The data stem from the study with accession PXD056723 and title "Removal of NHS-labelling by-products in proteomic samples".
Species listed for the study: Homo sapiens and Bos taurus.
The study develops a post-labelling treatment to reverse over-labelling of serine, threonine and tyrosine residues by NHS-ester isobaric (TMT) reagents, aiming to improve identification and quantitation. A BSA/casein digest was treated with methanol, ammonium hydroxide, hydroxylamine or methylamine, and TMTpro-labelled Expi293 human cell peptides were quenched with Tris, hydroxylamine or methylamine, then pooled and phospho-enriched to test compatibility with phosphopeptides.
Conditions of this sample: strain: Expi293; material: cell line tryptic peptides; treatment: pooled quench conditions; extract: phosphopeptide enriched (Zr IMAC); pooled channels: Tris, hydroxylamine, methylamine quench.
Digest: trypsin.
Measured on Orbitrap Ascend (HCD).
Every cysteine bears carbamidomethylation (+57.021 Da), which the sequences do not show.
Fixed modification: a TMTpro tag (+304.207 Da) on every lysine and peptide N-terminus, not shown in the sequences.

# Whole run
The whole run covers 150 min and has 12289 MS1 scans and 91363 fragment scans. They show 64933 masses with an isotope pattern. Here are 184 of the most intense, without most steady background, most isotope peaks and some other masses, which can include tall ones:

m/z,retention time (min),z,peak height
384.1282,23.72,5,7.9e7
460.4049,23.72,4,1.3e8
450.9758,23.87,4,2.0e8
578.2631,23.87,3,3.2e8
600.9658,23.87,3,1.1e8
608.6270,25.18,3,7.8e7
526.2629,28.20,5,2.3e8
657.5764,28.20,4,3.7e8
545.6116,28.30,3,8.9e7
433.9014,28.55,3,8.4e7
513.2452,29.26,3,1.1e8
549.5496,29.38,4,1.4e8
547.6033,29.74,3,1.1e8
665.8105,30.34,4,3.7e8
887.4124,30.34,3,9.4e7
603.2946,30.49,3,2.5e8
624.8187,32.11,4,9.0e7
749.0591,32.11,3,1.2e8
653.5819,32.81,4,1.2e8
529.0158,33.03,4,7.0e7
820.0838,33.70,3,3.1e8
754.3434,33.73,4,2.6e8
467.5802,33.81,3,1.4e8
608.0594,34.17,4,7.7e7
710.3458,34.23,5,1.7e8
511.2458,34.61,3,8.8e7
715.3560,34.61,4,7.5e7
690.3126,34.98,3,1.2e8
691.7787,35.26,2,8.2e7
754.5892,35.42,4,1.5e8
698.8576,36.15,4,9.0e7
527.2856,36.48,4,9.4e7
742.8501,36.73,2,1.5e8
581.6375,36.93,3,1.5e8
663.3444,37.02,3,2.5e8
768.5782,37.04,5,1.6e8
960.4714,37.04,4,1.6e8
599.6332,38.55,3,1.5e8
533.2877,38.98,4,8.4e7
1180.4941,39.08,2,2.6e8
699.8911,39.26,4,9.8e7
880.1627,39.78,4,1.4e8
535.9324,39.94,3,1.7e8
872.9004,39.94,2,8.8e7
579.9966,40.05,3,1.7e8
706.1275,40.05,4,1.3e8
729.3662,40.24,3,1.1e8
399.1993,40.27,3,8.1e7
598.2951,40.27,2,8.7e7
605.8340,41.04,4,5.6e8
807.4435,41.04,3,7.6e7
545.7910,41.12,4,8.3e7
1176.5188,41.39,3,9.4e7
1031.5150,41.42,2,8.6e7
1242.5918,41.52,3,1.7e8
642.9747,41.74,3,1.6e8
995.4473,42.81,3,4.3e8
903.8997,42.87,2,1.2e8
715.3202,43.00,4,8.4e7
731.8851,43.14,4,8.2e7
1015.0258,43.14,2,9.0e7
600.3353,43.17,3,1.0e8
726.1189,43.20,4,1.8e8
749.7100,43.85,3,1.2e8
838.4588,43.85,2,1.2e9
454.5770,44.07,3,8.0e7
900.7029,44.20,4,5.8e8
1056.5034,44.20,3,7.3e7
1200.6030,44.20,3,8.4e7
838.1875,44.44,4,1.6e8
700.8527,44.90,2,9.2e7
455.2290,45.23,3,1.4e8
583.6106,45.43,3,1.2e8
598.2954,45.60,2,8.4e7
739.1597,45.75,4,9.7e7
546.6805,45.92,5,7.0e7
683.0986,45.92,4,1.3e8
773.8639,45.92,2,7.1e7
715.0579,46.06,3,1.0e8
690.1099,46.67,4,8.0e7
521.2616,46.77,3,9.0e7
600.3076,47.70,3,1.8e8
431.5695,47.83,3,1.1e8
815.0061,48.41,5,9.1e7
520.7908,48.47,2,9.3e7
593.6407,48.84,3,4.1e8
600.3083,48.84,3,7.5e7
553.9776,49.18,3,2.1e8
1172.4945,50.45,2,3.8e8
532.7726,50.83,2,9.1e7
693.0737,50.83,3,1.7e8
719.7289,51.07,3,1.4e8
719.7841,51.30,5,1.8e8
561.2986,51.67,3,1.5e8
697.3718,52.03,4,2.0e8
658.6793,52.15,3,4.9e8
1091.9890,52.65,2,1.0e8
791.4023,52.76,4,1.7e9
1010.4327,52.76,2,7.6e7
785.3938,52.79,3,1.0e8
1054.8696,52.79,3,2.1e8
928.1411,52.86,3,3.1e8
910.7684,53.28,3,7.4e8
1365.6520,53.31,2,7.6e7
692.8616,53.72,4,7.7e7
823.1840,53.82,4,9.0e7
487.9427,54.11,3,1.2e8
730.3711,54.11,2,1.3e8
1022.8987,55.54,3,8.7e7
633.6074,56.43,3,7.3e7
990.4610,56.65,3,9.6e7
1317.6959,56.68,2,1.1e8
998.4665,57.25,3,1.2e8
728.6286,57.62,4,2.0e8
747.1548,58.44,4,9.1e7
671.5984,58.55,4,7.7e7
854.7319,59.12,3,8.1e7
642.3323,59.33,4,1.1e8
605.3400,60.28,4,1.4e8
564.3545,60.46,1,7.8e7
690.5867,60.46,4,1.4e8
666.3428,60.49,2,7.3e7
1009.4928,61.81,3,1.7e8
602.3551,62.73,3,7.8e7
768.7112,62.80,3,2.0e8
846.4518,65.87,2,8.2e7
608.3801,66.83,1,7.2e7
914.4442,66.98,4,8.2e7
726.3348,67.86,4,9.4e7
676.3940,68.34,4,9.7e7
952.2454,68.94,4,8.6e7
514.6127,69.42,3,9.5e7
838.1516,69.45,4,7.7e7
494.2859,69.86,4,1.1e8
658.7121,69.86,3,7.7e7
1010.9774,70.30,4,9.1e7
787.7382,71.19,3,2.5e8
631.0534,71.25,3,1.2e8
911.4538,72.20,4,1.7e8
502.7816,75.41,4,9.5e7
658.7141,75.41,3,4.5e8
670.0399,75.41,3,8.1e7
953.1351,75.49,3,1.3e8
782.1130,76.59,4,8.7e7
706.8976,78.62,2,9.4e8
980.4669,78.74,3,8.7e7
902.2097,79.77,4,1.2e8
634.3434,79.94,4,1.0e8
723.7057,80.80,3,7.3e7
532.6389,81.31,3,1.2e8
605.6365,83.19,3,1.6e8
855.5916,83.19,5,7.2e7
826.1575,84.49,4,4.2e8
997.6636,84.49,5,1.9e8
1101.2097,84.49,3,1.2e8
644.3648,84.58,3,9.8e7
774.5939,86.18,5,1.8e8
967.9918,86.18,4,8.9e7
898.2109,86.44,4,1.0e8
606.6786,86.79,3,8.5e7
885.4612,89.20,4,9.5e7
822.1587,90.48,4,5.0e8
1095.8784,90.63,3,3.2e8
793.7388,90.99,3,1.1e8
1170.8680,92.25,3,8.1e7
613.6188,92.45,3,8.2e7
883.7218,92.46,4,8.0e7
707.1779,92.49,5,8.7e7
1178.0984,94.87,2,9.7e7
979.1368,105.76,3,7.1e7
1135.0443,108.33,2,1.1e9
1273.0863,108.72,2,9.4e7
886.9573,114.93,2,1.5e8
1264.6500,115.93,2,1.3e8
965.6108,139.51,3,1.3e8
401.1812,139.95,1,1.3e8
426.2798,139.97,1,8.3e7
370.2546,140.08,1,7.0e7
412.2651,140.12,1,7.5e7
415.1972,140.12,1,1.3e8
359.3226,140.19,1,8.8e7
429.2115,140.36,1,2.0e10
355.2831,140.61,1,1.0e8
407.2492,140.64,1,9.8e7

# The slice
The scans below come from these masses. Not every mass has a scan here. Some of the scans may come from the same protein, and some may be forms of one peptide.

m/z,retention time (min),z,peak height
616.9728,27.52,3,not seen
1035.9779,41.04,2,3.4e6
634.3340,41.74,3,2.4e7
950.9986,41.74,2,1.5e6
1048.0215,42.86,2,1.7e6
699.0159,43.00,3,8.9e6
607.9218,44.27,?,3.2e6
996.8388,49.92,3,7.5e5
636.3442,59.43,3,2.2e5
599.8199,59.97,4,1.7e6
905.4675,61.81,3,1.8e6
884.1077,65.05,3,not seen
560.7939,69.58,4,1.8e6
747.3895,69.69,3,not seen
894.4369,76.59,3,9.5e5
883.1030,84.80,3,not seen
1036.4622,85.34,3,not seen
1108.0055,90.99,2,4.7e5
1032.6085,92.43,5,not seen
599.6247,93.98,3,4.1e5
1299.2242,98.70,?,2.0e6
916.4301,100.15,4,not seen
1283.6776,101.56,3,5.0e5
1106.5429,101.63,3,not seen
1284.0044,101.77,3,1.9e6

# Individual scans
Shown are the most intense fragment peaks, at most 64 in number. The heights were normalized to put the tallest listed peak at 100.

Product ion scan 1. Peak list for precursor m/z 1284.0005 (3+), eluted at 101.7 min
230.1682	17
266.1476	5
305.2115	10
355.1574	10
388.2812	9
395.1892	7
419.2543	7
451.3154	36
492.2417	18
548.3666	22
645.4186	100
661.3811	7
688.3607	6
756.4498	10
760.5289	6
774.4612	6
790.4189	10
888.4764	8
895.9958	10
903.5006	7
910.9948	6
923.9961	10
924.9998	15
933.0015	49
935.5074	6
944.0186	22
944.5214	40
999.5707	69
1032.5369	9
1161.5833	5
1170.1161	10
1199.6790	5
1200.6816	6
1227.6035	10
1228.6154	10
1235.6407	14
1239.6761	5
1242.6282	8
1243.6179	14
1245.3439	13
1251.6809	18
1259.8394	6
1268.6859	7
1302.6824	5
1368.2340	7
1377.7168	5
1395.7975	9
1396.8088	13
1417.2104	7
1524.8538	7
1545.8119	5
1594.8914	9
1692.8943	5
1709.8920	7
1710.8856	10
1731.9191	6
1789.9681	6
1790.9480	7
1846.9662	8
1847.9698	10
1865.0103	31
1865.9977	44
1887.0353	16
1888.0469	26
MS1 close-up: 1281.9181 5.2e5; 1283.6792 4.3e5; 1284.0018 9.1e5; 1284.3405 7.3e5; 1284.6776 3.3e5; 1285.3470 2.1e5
Peptide: NLEELEEKSTT[Phospho]PPPAEPVSLPQEPPK selected as M+1 - 0.45; or NLEELEEKS[Phospho]TTPPPAEPVSLPQEPPK selected as M+1 - 0.40; or NLEELEEKST[Phospho]TPPPAEPVSLPQEPPK selected as M+1 - 0.15
Peak identities (top candidate):
266.1476  PPA internal
305.2115  intact tag
355.1574  PQE internal
395.1892  PPAE internal
419.2543  b1
451.3154  y1
492.2417  PPPAE internal
548.3666  y2
645.4186  y3
661.3811  b3
756.4498  y4-H2O
774.4612  y4
790.4189  b4
903.5006  b5
933.0015  b11-H3PO4++
935.5074  y15-NH3++
944.0186  y15++
944.5214  y15++ iso1
999.5707  y6
1032.5369  b6
1161.5833  b7
1199.6790  y8
1200.6816  y8 iso1
1227.6035  b16++
1395.7975  y10
1396.8088  y10 iso1
1417.2104  b20-NH3++
1524.8538  y11
1545.8119  y23-H3PO4++
1789.9681  y14
1865.0103  b11-H3PO4
1887.0353  y15
1888.0469  y15 iso1

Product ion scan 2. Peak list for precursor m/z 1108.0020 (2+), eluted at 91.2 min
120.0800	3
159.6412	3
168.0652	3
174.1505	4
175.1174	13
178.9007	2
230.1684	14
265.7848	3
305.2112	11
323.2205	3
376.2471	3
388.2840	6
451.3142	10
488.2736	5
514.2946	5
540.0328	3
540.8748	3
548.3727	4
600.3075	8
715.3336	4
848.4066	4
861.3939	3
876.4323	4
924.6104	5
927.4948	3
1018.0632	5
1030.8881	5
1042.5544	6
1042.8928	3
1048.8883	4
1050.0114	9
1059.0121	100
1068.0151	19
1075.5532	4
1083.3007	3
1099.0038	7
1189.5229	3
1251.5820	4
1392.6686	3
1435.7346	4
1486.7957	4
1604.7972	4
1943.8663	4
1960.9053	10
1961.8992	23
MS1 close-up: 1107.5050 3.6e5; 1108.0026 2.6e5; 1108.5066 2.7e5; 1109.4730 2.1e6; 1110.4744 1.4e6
Peptide: AGLS[Phospho]EEDDSLVDVYYR - 0.45; or AGLSEEDDS[Phospho]LVDVYYR - 0.45
Peak identities (top candidate):
175.1174  y1
305.2112  intact tag
376.2471  b1
600.3075  y4
715.3336  y5
1059.0121  p-H3PO4++

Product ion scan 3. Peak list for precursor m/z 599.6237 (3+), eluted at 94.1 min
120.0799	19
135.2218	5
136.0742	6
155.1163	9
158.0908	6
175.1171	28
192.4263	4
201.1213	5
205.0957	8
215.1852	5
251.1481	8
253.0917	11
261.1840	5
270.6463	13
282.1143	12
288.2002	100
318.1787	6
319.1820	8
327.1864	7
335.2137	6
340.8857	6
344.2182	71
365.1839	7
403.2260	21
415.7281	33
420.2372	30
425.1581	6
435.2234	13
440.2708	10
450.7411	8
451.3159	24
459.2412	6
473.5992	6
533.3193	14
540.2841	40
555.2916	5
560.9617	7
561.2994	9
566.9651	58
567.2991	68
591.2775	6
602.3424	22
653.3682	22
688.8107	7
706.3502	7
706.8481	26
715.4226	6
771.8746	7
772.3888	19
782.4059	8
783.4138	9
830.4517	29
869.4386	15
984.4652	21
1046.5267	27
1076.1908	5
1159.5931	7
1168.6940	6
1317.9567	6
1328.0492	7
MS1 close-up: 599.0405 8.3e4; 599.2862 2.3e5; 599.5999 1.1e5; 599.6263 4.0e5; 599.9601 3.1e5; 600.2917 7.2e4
Peptide: DIS[Phospho]LDSELHDLR - 0.99
Peak identities:
158.0908  y1-NH3
175.1171  y1
251.1481  LH internal
253.0917  HD internal
270.6463  y4++
288.2002  y2
318.1787  y5-H2O++
327.1864  y5++
403.2260  y3
420.2372  b1
435.2234  y7++
533.3193  b2
540.2841  y4
566.9651  p-H3PO4+++
567.2991  p-H3PO4+++ iso1
602.3424  b3-H3PO4
653.3682  y5
688.8107  b9-H2O++
706.3502  b10-H3PO4++
715.4226  b4-H3PO4
782.4059  y6
830.4517  b5-H3PO4
869.4386  y7
984.4652  y8
1046.5267  b7-H3PO4

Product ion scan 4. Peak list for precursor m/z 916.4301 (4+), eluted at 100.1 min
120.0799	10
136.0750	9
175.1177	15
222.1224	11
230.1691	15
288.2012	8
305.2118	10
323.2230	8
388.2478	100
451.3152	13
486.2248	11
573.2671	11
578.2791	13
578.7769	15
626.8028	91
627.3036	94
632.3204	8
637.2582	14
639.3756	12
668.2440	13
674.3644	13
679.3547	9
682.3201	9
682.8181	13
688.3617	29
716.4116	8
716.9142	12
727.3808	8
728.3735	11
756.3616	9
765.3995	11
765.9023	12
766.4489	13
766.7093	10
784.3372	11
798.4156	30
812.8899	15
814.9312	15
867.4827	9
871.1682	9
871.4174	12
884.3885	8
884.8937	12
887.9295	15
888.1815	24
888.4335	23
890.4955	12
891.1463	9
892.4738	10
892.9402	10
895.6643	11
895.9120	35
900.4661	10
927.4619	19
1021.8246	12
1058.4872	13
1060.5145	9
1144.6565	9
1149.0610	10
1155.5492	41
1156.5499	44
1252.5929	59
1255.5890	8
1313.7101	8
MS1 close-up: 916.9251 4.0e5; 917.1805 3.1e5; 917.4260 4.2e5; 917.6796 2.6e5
Peptide: not identified

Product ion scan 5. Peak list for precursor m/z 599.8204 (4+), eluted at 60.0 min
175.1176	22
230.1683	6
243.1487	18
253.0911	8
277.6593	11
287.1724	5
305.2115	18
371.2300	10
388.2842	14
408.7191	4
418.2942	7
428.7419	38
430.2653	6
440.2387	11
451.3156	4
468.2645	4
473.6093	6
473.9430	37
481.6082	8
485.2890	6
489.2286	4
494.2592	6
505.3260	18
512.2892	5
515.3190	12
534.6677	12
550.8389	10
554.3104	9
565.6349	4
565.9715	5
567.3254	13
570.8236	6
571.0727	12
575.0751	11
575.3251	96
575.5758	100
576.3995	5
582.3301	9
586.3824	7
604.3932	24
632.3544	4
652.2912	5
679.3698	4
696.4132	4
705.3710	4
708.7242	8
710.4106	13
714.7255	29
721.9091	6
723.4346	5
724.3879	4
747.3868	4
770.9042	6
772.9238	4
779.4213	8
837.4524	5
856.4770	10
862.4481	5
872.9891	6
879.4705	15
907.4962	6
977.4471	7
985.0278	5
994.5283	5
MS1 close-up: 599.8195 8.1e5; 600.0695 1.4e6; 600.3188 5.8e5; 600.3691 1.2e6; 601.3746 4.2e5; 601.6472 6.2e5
Peptide: LSVHDMKPLDS[Phospho]PGRR - 0.99
Peak identities:
175.1176  y1
243.1487  y4++
253.0911  HD internal
277.6593  y5-H3PO4++
305.2115  intact tag
371.2300  b4++
418.2942  b1
428.7419  b5++
440.2387  y8-H3PO4++
468.2645  y4-NH3
473.9430  b7+++
485.2890  y4
489.2286  y8++
494.2592  b6++
505.3260  b2
554.3104  y5-H3PO4
575.3251  p-H3PO4++++
575.5758  p-H3PO4++++ iso1
576.3995  a3
582.3301  b10+++
586.3824  b3-H2O
604.3932  b3
652.2912  y5
679.3698  DMK internal
705.3710  y9++
710.4106  b7++
721.9091  y10-H3PO4++
723.4346  b4-H2O
779.4213  y11-H3PO4++
856.4770  b5
872.9891  b10++
879.4705  y8-H3PO4
907.4962  b11-H3PO4++
977.4471  y8

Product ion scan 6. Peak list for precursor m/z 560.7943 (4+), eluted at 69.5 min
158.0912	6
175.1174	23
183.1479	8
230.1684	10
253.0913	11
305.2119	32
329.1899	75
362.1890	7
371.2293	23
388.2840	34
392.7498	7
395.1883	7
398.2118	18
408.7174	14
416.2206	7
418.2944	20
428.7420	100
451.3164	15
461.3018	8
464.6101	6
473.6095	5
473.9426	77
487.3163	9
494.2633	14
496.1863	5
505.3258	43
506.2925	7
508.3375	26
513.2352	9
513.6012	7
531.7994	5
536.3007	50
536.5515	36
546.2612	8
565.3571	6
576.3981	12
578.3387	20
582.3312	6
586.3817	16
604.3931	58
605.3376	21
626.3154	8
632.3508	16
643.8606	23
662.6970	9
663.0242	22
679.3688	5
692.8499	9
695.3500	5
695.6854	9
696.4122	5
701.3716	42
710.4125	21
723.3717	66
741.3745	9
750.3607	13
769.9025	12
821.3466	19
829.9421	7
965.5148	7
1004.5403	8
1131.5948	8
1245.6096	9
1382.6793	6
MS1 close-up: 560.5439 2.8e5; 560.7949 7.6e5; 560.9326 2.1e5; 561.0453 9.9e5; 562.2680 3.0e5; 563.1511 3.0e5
Compared with scan 5, this peptide measures about 156.10 Da lighter. Shared peaks include scan 5's b3, b4++, b5++, b6++, b7++, b7+++, b10+++ and y1. Shifted by that mass: that scan's y4 to 329.1899 (y3 here), y5 to 496.1863 (y4 here), y8 to 821.3466 (y7 here).
Peptide: LSVHDMKPLDS[Phospho]PGR - 0.99
Peak identities:
158.0912  y1-NH3
175.1174  y1
253.0913  HD internal
305.2119  intact tag
329.1899  y3
362.1890  y7-H3PO4++
371.2293  b4++
398.2118  y4-H3PO4
418.2944  b1
428.7420  b5++
473.9426  b7+++
487.3163  b2-H2O
494.2633  b6++
496.1863  y4
505.3258  b2
506.2925  b8+++
513.2352  y5-H3PO4
536.3007  p-H3PO4++++
536.5515  p-H3PO4++++ iso1
546.2612  y11+++
576.3981  a3
578.3387  y8-H3PO4++
582.3312  b10+++
586.3817  b3-H2O
604.3931  b3
626.3154  y6-H3PO4
643.8606  y9-H3PO4++
679.3688  DMK internal
692.8499  y9++
701.3716  y10-H3PO4++
710.4125  b7++
723.3717  y7-H3PO4
750.3607  y10++
769.9025  y11-H3PO4++
821.3466  y7

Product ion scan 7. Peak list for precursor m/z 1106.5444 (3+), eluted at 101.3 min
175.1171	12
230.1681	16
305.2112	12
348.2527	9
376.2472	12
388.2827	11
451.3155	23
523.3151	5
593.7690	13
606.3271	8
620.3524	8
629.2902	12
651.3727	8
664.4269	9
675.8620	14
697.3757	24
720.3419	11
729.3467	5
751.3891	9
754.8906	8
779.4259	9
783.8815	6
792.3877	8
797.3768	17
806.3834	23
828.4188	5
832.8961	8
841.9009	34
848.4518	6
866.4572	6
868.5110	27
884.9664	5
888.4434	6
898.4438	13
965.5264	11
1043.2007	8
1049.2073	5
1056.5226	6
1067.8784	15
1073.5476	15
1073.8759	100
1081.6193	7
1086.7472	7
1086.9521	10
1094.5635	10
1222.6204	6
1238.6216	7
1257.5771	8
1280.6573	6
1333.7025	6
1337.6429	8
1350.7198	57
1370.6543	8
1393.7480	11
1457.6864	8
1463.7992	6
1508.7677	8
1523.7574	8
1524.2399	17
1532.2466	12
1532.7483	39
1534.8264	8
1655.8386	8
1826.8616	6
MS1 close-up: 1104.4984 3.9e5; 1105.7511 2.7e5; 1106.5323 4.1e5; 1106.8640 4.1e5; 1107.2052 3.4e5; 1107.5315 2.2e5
Peptide: AFQQSVEQDNLFDISTEEGS[Phospho]TKR - 0.40; or AFQQSVEQDNLFDIS[Phospho]TEEGSTKR - 0.35; or AFQQSVEQDNLFDISTEEGST[Phospho]KR - 0.15; or AFQQSVEQDNLFDIST[Phospho]EEGSTKR - 0.05
Peak identities (top candidate):
175.1171  y1
305.2112  intact tag
348.2527  a1
376.2472  b1
523.3151  b2
651.3727  b3
697.3757  y10-H3PO4++
754.8906  y11-H3PO4++
779.4259  b4
828.4188  y12-H3PO4++
848.4518  b5-H2O
866.4572  b5
884.9664  y13-H3PO4++
965.5264  b6
1073.8759  p-H3PO4+++
1094.5635  b7
1222.6204  b8
1280.6573  y9-H3PO4
1337.6429  b9
1393.7480  y10-H3PO4
1508.7677  y11-H3PO4
1655.8386  y12-H3PO4
1826.8616  b13

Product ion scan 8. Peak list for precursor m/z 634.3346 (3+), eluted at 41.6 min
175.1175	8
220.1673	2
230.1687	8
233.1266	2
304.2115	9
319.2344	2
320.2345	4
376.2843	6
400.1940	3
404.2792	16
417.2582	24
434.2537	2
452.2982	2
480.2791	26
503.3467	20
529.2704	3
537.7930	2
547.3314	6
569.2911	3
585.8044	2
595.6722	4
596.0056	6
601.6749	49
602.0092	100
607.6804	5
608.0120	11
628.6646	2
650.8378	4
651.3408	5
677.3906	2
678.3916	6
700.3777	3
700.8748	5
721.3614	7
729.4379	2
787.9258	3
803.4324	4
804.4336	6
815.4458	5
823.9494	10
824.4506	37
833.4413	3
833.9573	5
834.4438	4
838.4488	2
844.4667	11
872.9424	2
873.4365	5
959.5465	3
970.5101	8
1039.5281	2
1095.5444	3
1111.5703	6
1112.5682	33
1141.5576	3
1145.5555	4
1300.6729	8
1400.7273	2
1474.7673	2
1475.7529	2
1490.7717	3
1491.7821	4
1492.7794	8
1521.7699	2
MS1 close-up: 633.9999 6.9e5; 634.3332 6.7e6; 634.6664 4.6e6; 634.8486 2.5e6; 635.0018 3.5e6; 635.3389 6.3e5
Peptide: VVPEDGS[Phospho]PEKR - 0.99
Peak identities:
175.1175  y1
304.2115  y2++
376.2843  a1
404.2792  b1
417.2582  y4++
480.2791  y6-H3PO4++
503.3467  b2
529.2704  y6++
537.7930  y7-H3PO4++
601.6749  p-H3PO4+++
602.0092  p-H3PO4+++ iso1
650.8378  y9-H3PO4++
651.3408  y9-H3PO4++ iso1
700.3777  y10-H3PO4++
700.8748  y10-H3PO4++ iso1
729.4379  b4
844.4667  b5
959.5465  y6-H3PO4
970.5101  b7-H3PO4
1300.6729  y9-H3PO4

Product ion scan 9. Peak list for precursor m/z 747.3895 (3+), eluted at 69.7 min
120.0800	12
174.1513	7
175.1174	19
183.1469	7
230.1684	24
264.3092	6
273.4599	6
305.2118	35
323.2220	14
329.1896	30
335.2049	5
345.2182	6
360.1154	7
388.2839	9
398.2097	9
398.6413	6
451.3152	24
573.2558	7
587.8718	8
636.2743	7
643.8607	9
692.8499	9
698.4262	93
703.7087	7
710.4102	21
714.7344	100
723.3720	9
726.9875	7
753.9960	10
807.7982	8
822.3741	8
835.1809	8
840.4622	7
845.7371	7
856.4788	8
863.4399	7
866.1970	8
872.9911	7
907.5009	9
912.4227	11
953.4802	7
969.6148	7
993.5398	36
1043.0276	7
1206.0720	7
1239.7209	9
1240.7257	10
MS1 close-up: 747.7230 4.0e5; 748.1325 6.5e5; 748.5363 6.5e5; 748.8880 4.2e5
Same neutral mass as scan 6, at another charge and at about the same time. The peaks in common include that scan's b7++, y1, y3 and y9++.
Peptide: LSVHDMKPLDS[Phospho]PGR - 0.90
Peak identities:
175.1174  y1
305.2118  intact tag
329.1896  y3
398.2097  y4-H3PO4
643.8607  y9-H3PO4++
692.8499  y9++
710.4102  b7++
714.7344  p-H3PO4+++
723.3720  y7-H3PO4
856.4788  b5
872.9911  b10++
907.5009  b11-H3PO4++

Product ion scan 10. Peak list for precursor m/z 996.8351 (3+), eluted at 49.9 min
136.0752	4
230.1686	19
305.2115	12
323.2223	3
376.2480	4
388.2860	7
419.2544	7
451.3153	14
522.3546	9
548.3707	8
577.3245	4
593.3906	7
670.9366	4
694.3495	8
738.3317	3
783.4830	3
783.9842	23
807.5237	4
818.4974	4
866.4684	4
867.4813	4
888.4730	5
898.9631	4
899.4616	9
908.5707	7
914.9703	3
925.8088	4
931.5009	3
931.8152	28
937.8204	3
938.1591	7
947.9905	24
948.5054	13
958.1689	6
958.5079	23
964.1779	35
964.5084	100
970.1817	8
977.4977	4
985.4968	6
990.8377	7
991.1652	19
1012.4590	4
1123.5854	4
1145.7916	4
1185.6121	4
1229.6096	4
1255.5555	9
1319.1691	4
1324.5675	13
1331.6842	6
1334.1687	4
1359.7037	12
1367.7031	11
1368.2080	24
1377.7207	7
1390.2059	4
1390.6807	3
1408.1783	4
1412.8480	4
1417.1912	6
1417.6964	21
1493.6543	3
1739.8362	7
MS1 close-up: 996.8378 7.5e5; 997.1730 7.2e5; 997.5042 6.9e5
Peptide: NGTSSTCQDS[Phospho]PEKTTLAAK - 0.99
Peak identities:
305.2115  intact tag
419.2544  b1
451.3153  y1
522.3546  y2
577.3245  b3
593.3906  y3
670.9366  y7++
783.9842  y9++
807.5237  y5
818.4974  y10-H3PO4++
867.4813  y10++
908.5707  y6
964.1779  p-H3PO4+++
964.5084  p-H3PO4+++ iso1
990.8377  p-H2O+++
991.1652  p-NH3+++
1012.4590  b7
1255.5555  b9
1324.5675  b10-H3PO4

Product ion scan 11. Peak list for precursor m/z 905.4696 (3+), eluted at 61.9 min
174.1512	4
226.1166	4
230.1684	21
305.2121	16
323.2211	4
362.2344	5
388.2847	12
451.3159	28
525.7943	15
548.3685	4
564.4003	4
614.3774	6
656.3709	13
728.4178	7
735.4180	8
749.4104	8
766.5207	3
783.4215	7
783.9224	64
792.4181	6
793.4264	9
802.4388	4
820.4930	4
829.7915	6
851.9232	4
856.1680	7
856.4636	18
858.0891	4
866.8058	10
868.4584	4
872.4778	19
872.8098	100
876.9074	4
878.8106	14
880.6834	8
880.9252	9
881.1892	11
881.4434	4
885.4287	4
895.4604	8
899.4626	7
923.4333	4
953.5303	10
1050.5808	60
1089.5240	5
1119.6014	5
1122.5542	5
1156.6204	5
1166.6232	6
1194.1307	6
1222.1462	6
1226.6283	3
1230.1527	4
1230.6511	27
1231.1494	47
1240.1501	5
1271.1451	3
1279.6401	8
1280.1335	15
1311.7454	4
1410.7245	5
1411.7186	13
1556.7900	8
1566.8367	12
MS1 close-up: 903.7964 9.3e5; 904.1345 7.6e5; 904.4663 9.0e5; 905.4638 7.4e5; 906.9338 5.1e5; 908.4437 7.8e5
Peptide: GSSANASKWS[Phospho]PPQNYK - 0.99
Peak identities:
226.1166  PQ internal
305.2121  intact tag
362.2344  b1
451.3159  y1
525.7943  y6++
614.3774  y2
656.3709  b8++
728.4178  y3
749.4104  b9++
783.9224  b10-H3PO4++
792.4181  b6
856.4636  y4
872.8098  p-H3PO4+++
881.4434  b11++
899.4626  p-H2O+++
953.5303  y5
1050.5808  y6
1119.6014  y7-H3PO4
1311.7454  b8
1566.8367  b10-H3PO4

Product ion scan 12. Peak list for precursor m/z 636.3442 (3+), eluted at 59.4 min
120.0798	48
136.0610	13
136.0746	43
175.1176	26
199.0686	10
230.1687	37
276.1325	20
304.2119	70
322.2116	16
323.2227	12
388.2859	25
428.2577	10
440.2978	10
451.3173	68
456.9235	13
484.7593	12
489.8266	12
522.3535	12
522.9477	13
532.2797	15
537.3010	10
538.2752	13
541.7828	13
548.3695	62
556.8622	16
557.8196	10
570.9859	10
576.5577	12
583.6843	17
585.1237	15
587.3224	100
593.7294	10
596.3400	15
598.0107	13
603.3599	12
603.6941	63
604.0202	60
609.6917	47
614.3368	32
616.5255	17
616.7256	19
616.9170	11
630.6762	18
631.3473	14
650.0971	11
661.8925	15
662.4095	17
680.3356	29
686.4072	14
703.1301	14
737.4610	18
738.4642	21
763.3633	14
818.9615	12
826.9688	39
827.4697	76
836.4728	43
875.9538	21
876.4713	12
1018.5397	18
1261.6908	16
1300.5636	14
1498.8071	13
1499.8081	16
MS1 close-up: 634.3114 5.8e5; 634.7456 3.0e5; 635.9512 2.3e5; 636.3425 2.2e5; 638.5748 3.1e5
Peptide: LRS[Phospho]INNYNPK - 0.80; or something else - 0.20
Peak identities:
136.0746  imm. Y
322.2116  b3-H3PO4++
451.3173  y1
484.7593  b5++
541.7828  b6++
548.3695  y2
603.6941  p-H3PO4+++
630.6762  p-NH3+++
631.3473  b8-H3PO4++
662.4095  y3
680.3356  b8++
836.4728  b4-H2O
1261.6908  b8-H3PO4

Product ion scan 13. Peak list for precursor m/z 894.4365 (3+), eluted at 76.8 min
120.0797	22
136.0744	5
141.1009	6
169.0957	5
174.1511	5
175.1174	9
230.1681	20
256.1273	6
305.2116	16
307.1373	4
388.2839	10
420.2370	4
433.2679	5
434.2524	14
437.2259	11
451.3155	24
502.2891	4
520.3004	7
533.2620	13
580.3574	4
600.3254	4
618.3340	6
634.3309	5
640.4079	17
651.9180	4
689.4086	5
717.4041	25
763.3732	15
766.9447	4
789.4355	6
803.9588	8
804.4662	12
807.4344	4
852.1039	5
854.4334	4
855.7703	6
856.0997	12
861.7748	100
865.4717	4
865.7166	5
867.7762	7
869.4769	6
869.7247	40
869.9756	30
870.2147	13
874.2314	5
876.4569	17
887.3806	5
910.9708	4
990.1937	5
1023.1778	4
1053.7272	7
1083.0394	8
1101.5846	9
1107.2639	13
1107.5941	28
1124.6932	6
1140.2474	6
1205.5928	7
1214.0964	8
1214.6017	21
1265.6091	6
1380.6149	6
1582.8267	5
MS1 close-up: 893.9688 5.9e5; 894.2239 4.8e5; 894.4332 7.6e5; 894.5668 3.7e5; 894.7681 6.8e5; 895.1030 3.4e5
Peptide: DVDELPSLQPSVGS[Phospho]PSRPSSSR - 0.75; or DVDELPSLQPS[Phospho]VGSPSRPSSSR - 0.10; or something else - 0.15
Peak identities (top candidate):
175.1174  y1
305.2116  intact tag
420.2370  b1
437.2259  y8++
533.2620  y5
634.3309  b3
763.3732  b4
854.4334  y17-H3PO4++
861.7748  p-H3PO4+++
876.4569  b5
910.9708  y18-H3PO4++
1380.6149  y13

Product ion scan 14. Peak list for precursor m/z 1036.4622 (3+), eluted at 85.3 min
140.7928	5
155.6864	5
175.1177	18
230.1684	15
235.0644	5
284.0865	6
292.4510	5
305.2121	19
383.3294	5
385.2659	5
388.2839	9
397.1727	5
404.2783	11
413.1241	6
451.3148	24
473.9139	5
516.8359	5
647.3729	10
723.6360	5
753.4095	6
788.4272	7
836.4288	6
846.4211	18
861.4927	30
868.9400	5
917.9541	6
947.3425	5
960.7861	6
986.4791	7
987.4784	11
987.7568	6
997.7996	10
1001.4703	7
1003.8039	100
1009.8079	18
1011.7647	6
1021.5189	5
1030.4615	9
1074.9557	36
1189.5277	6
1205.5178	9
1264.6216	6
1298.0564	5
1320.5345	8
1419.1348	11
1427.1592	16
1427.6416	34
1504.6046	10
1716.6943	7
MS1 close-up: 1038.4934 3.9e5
Peptide: VTLQDYRLPDS[Phospho]DDDEDEETAIQR - 0.90
Peak identities:
175.1177  y1
305.2121  intact tag
404.2783  b1
647.3729  b8++
753.4095  b10++
846.4211  y7
861.4927  b5
1003.8039  p-H3PO4+++
1030.4615  p-H2O+++
1074.9557  y18-H3PO4++
1205.5178  y10
1320.5345  y11
1504.6046  y13-H3PO4

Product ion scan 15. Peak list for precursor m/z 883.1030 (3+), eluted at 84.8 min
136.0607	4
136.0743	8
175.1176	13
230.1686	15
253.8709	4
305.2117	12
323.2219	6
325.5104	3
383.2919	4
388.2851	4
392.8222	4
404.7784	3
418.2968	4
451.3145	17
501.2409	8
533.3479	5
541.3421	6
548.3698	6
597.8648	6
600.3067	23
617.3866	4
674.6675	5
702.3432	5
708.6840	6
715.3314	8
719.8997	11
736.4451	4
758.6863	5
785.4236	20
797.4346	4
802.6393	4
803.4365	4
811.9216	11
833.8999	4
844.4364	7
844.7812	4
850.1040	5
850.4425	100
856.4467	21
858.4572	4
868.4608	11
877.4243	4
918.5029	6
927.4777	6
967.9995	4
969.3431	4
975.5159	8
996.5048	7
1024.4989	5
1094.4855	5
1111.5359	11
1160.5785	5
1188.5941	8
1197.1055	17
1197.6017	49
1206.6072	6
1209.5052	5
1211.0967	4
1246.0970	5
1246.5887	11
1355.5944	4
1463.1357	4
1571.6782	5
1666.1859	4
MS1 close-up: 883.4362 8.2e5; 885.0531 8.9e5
Peptide: KAGLSEEDDS[Phospho]LVDVYYR - 0.99
Peak identities:
136.0743  imm. Y
175.1176  y1
305.2117  intact tag
404.7784  b2++
501.2409  y3
533.3479  b5++
597.8648  b6++
600.3067  y4
715.3314  y5
719.8997  b8++
811.9216  b10-H3PO4++
850.4425  p-H3PO4+++
868.4608  b11-H3PO4++
877.4243  p-NH3+++
927.4777  y7
975.5159  b13-H3PO4++
996.5048  y8-H3PO4
1024.4989  b13++
1094.4855  y8
1111.5359  y9-H3PO4
1209.5052  y9
1355.5944  y11-H3PO4
1571.6782  y13-H3PO4

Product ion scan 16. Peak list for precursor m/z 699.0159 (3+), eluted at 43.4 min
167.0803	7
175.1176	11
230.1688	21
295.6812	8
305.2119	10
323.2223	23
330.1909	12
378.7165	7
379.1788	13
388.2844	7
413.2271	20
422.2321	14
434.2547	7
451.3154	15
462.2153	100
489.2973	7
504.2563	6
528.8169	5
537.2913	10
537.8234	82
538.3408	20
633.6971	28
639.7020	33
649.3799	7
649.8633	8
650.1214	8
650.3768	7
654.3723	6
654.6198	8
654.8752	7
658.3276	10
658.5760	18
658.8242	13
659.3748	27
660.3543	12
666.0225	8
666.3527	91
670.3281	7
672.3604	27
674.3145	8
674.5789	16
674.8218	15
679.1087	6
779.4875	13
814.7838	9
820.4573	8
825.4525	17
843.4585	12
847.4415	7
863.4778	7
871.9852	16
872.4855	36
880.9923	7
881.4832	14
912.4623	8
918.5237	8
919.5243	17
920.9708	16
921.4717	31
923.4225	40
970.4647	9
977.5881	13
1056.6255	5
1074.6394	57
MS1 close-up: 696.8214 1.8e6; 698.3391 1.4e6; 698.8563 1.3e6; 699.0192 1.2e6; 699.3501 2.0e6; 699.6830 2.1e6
Peptide: ERS[Phospho]PS[Phospho]PPTIQSK - 0.99
Peak identities:
295.6812  b2++
305.2119  intact tag
330.1909  b3-H3PO4++
378.7165  b4-H3PO4++
379.1788  b3++
434.2547  b1
451.3154  y1
462.2153  b5-H3PO4++
489.2973  y6++
528.8169  y7-H2O++
537.8234  y7++
649.3799  y3-NH3
659.3748  b3-H3PO4
666.3527  p-H3PO4+++
779.4875  y4
923.4225  b5-H3PO4
977.5881  y6
1056.6255  y7-H2O
1074.6394  y7

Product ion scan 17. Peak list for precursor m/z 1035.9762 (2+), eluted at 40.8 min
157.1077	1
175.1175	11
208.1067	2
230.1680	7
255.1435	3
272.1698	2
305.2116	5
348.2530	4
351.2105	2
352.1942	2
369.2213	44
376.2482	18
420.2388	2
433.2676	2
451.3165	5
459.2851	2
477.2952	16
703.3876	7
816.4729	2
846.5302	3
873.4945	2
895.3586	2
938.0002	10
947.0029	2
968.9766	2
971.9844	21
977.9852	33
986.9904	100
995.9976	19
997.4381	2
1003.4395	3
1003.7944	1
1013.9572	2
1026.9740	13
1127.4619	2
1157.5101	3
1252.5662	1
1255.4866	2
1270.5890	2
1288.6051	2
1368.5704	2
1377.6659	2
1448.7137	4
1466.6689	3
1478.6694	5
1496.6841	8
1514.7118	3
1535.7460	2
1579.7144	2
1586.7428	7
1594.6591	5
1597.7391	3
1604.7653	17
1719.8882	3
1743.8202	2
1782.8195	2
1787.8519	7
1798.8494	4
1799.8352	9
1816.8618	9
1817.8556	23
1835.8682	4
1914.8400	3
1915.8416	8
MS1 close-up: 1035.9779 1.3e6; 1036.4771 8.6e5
Peptide: ATPELGSSENSASS[Phospho]PPR - 0.98
Peak identities:
157.1077  y1-H2O
175.1175  y1
255.1435  y2-NH3
272.1698  y2
305.2116  intact tag
348.2530  a1
351.2105  y3-H2O
352.1942  y3-NH3
369.2213  y3
376.2482  b1
459.2851  b2-H2O
477.2952  b2
703.3876  b4
816.4729  b5
873.4945  b6
895.3586  y8
986.9904  p-H3PO4++
1026.9740  p-H2O++
1157.5101  y12-H3PO4
1255.4866  y12
1270.5890  y13-H3PO4
1368.5704  y13
1377.6659  b11
1448.7137  b12
1496.6841  y15-H3PO4
1535.7460  b13
1594.6591  y15
1597.7391  y16-H3PO4
1604.7653  b14-H3PO4
1798.8494  b16-H3PO4

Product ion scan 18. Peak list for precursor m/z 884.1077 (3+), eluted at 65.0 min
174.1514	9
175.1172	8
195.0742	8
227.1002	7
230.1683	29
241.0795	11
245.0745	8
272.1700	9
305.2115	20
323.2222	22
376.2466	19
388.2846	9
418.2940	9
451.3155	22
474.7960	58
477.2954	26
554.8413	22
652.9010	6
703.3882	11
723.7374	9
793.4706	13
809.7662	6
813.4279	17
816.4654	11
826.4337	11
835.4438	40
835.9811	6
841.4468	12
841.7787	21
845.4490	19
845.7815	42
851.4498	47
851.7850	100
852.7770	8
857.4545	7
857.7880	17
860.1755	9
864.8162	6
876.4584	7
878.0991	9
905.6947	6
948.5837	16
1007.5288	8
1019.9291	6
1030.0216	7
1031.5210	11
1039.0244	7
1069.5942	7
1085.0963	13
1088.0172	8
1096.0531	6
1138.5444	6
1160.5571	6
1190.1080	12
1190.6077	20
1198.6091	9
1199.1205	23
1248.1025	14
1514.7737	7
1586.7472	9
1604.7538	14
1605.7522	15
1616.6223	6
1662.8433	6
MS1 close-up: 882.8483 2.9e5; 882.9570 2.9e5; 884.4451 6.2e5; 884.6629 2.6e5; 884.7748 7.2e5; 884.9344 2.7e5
Relative to scan 17, the neutral mass is about 579.36 Da heavier. The peaks in common include that scan's b1, b2, b4 and b5. Shifted by that mass: scan 17's y3 to 948.5837 (y5 here).
Peptide: ATPELGSSENSASS[Phospho]PPRFK - 0.55; or ATPELGS[Phospho]SENSASSPPRFK - 0.15; or ATPELGSS[Phospho]ENSASSPPRFK - 0.10; or something else - 0.20
Peak identities (top candidate):
305.2115  intact tag
376.2466  b1
451.3155  y1
474.7960  y5++
477.2954  b2
703.3882  b4
816.4654  b5
851.4498  p-H3PO4+++
851.7850  p-H3PO4+++ iso1
878.0991  p-H2O+++
948.5837  y5
1586.7472  y11-NH3
1604.7538  b14-H3PO4
1605.7522  b14-H3PO4 iso1

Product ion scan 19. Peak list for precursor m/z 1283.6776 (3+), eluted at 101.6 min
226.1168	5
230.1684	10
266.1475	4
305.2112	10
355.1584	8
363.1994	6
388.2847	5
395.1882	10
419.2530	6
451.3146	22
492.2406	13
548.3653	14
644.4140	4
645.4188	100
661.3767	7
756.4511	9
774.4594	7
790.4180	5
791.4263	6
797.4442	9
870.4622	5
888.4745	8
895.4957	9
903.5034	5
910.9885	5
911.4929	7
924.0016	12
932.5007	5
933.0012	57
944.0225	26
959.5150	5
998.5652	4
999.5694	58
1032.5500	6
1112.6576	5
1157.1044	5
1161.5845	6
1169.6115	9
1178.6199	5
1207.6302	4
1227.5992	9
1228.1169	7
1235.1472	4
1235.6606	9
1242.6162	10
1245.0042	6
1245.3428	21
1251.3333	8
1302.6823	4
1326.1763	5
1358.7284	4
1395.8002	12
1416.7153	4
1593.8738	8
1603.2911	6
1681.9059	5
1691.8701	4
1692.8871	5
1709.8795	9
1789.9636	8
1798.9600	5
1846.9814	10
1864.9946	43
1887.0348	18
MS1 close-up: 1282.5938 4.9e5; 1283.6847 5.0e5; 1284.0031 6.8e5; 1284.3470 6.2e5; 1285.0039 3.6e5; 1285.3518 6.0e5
Peptide: NLEELEEKSTT[Phospho]PPPAEPVSLPQEPPK - 0.45; or NLEELEEKS[Phospho]TTPPPAEPVSLPQEPPK - 0.35; or NLEELEEKST[Phospho]TPPPAEPVSLPQEPPK - 0.15
Peak identities (top candidate):
226.1168  PQ internal
266.1475  PPA internal
305.2112  intact tag
355.1584  PQE internal
363.1994  PPPA internal
395.1882  PPAE internal
419.2530  b1
451.3146  y1
492.2406  PPPAE internal
548.3653  y2
645.4188  y3
661.3767  b3
756.4511  y4-H2O
774.4594  y4
790.4180  b4
797.4442  b8++
895.4957  y14++
903.5034  b5
933.0012  b11-H3PO4++
944.0225  y15++
999.5694  y6
1032.5500  b6
1112.6576  y7
1161.5845  b7
1178.6199  b16-H3PO4++
1227.5992  b16++
1395.8002  y10
1416.7153  b20-H2O++
1593.8738  b8
1864.9946  b11-H3PO4
1887.0348  y15

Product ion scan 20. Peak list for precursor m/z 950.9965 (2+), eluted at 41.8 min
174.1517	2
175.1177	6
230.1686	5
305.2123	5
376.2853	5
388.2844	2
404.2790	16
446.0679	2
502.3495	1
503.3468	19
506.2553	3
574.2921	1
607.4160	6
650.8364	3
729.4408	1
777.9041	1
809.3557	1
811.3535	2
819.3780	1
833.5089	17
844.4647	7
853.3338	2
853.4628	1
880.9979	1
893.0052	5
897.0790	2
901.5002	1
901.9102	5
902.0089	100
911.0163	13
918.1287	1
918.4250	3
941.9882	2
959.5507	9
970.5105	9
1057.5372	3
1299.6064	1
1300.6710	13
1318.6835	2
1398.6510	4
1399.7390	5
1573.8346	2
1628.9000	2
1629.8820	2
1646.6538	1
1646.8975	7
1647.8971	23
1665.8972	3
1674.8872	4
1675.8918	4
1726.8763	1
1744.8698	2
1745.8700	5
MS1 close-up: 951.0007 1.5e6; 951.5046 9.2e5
The same neutral mass as scan 8, in a different charge state and at about the same time. The peaks in common include that scan's b1, b2, b4, b5 and y1.
Peptide: VVPEDGS[Phospho]PEKR - 0.99
Peak identities:
175.1177  y1
305.2123  intact tag
376.2853  a1
404.2790  b1
503.3468  b2
607.4160  y2
650.8364  y9-H3PO4++
729.4408  b4
833.5089  y4
844.4647  b5
902.0089  p-H3PO4++
941.9882  p-H2O++
959.5507  y6-H3PO4
970.5105  b7-H3PO4
1057.5372  y6
1300.6710  y9-H3PO4
1398.6510  y9
1399.7390  y10-H3PO4
1628.9000  b10-H3PO4
1726.8763  b10

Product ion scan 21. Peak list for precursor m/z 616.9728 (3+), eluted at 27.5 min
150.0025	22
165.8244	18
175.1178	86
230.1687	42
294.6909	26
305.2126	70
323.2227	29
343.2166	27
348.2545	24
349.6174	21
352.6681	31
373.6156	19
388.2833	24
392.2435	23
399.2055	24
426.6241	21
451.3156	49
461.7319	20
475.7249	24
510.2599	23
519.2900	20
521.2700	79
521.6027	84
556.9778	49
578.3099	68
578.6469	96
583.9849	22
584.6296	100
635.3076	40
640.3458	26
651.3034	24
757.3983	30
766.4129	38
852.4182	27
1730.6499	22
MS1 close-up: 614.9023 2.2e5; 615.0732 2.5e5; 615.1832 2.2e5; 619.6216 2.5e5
Peptide: SGVTNM[Oxidation]SS[Phospho]PHK - 0.80; or SGVTNM[Oxidation]S[Phospho]SPHK - 0.05; or something else - 0.15
Peak identities (top candidate):
294.6909  y2++
305.2126  intact tag
343.2166  y3++
392.2435  b1
451.3156  y1
852.4182  y4

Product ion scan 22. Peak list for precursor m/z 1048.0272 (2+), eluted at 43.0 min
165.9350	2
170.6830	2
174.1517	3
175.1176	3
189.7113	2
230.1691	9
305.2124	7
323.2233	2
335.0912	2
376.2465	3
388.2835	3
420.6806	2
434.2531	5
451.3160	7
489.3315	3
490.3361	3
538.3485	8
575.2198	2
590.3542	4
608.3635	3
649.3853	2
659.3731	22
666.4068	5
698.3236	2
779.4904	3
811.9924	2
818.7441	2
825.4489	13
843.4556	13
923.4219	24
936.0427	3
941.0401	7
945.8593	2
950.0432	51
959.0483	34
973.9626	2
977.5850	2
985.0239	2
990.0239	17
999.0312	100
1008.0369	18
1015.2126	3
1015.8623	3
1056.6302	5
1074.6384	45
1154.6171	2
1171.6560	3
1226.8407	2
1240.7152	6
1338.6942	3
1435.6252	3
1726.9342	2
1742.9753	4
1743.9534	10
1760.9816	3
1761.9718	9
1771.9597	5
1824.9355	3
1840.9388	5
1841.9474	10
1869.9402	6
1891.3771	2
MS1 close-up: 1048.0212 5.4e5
The same neutral mass as scan 16, at another charge and at about the same time. Recurring here: that scan's b1, y1, y4, y6 and y7.
Peptide: ERS[Phospho]PS[Phospho]PPTIQSK - 0.98
Peak identities:
305.2124  intact tag
434.2531  b1
451.3160  y1
538.3485  y2
590.3542  b2
649.3853  y3-NH3
659.3731  b3-H3PO4
666.4068  y3
779.4904  y4
923.4219  b5-H3PO4
977.5850  y6
999.0312  p-H3PO4++
1056.6302  y7-H2O
1074.6384  y7
1240.7152  y9-H3PO4
1338.6942  y9

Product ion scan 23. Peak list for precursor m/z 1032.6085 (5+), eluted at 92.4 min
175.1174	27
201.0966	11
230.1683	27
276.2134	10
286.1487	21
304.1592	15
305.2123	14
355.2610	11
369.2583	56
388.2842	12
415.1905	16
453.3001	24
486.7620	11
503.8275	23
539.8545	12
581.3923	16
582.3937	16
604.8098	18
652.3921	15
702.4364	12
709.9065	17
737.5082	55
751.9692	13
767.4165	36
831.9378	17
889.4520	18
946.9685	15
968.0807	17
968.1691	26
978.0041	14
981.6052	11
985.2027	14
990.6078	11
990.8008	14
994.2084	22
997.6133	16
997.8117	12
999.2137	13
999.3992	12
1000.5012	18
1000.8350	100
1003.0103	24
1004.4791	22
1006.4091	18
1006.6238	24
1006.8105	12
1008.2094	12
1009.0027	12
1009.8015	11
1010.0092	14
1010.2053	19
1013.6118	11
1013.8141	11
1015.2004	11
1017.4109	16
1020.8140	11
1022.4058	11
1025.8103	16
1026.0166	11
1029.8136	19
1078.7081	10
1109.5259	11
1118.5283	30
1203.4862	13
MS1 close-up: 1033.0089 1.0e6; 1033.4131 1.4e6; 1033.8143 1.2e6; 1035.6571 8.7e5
Peptide: PPSSGLPAVLNPRPTLTPGRLPTPTLGTARAPMPTPTLVRPLLK selected as M+1 - 0.25; or something else - 0.75
Peak identities:
305.2123  intact tag
997.6133  y15++

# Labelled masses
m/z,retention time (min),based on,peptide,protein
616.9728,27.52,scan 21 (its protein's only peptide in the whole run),SGVTNM[Oxidation]SS[Phospho]PHK (site uncertain),TBC1D13 (rests on one peptide)
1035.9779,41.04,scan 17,ATPELGSSENSASS[Phospho]PPR,BRIP1
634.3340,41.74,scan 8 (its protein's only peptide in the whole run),VVPEDGS[Phospho]PEKR,AKAP17A (rests on one peptide)
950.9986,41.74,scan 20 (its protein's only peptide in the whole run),VVPEDGS[Phospho]PEKR,AKAP17A (rests on one peptide)
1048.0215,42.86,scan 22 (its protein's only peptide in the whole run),ERS[Phospho]PS[Phospho]PPTIQSK,GSE1 (rests on one peptide)
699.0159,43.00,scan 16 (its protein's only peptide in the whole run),ERS[Phospho]PS[Phospho]PPTIQSK,GSE1 (rests on one peptide)
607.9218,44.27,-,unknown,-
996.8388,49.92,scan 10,NGTSSTCQDS[Phospho]PEKTTLAAK,BRIP1
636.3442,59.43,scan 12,LRS[Phospho]INNYNPK (uncertain),"YTHDF2, if the peptide is right"
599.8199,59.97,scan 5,LSVHDMKPLDS[Phospho]PGRR,TRIP11
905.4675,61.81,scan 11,GSSANASKWS[Phospho]PPQNYK,ZFYVE19
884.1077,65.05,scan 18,ATPELGSSENSASS[Phospho]PPRFK (uncertain),"BRIP1, if the peptide is right"
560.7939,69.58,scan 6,LSVHDMKPLDS[Phospho]PGR,TRIP11
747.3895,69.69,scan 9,LSVHDMKPLDS[Phospho]PGR,TRIP11
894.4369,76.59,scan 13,DVDELPSLQPSVGS[Phospho]PSRPSSSR (site uncertain),STRN
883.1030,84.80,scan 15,KAGLSEEDDS[Phospho]LVDVYYR,PDCD11
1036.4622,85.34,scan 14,VTLQDYRLPDS[Phospho]DDDEDEETAIQR,ZFYVE19
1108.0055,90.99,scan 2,AGLS[Phospho]EEDDSLVDVYYR (site uncertain),PDCD11
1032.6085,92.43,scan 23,PPSSGLPAVLNPRPTLTPGRLPTPTLGTARAPMPTPTLVRPLLK selected as M+1 (only a guess),-
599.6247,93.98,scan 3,DIS[Phospho]LDSELHDLR,TRIP11
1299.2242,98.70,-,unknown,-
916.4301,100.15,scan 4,unknown,-
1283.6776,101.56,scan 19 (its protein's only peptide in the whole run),NLEELEEKSTT[Phospho]PPPAEPVSLPQEPPK (site uncertain),G3BP2 (rests on one peptide)
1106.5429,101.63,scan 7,AFQQSVEQDNLFDISTEEGS[Phospho]TKR (site uncertain),PDCD11
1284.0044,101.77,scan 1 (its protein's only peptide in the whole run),NLEELEEKSTT[Phospho]PPPAEPVSLPQEPPK selected as M+1 (site uncertain),G3BP2 (rests on one peptide)

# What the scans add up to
- Scans 2, 7 and 15: 3 peptides of Protein RRP5 homolog (PDCD11, Q14690). These scans cover residues 22-44 and 1489-1505 of its 1871 residues.
- Scans 3, 5, 6 and 9: 3 peptides of Thyroid receptor-interacting protein 11 (TRIP11, Q15643). These scans cover residues 462-473 and 1881-1895 of its 1979 residues.
- Scans 10 and 17: 2 peptides of Fanconi anemia group J protein (BRIP1, Q9BX63). These scans cover residues 119-137 and 1019-1035 of its 1249 residues. Scan 18 may belong here too.
- Scans 11 and 14: 2 peptides of Abscission/NoCut checkpoint regulator (ZFYVE19, Q96K21). These scans cover residues 135-150 and 344-366 of its 471 residues.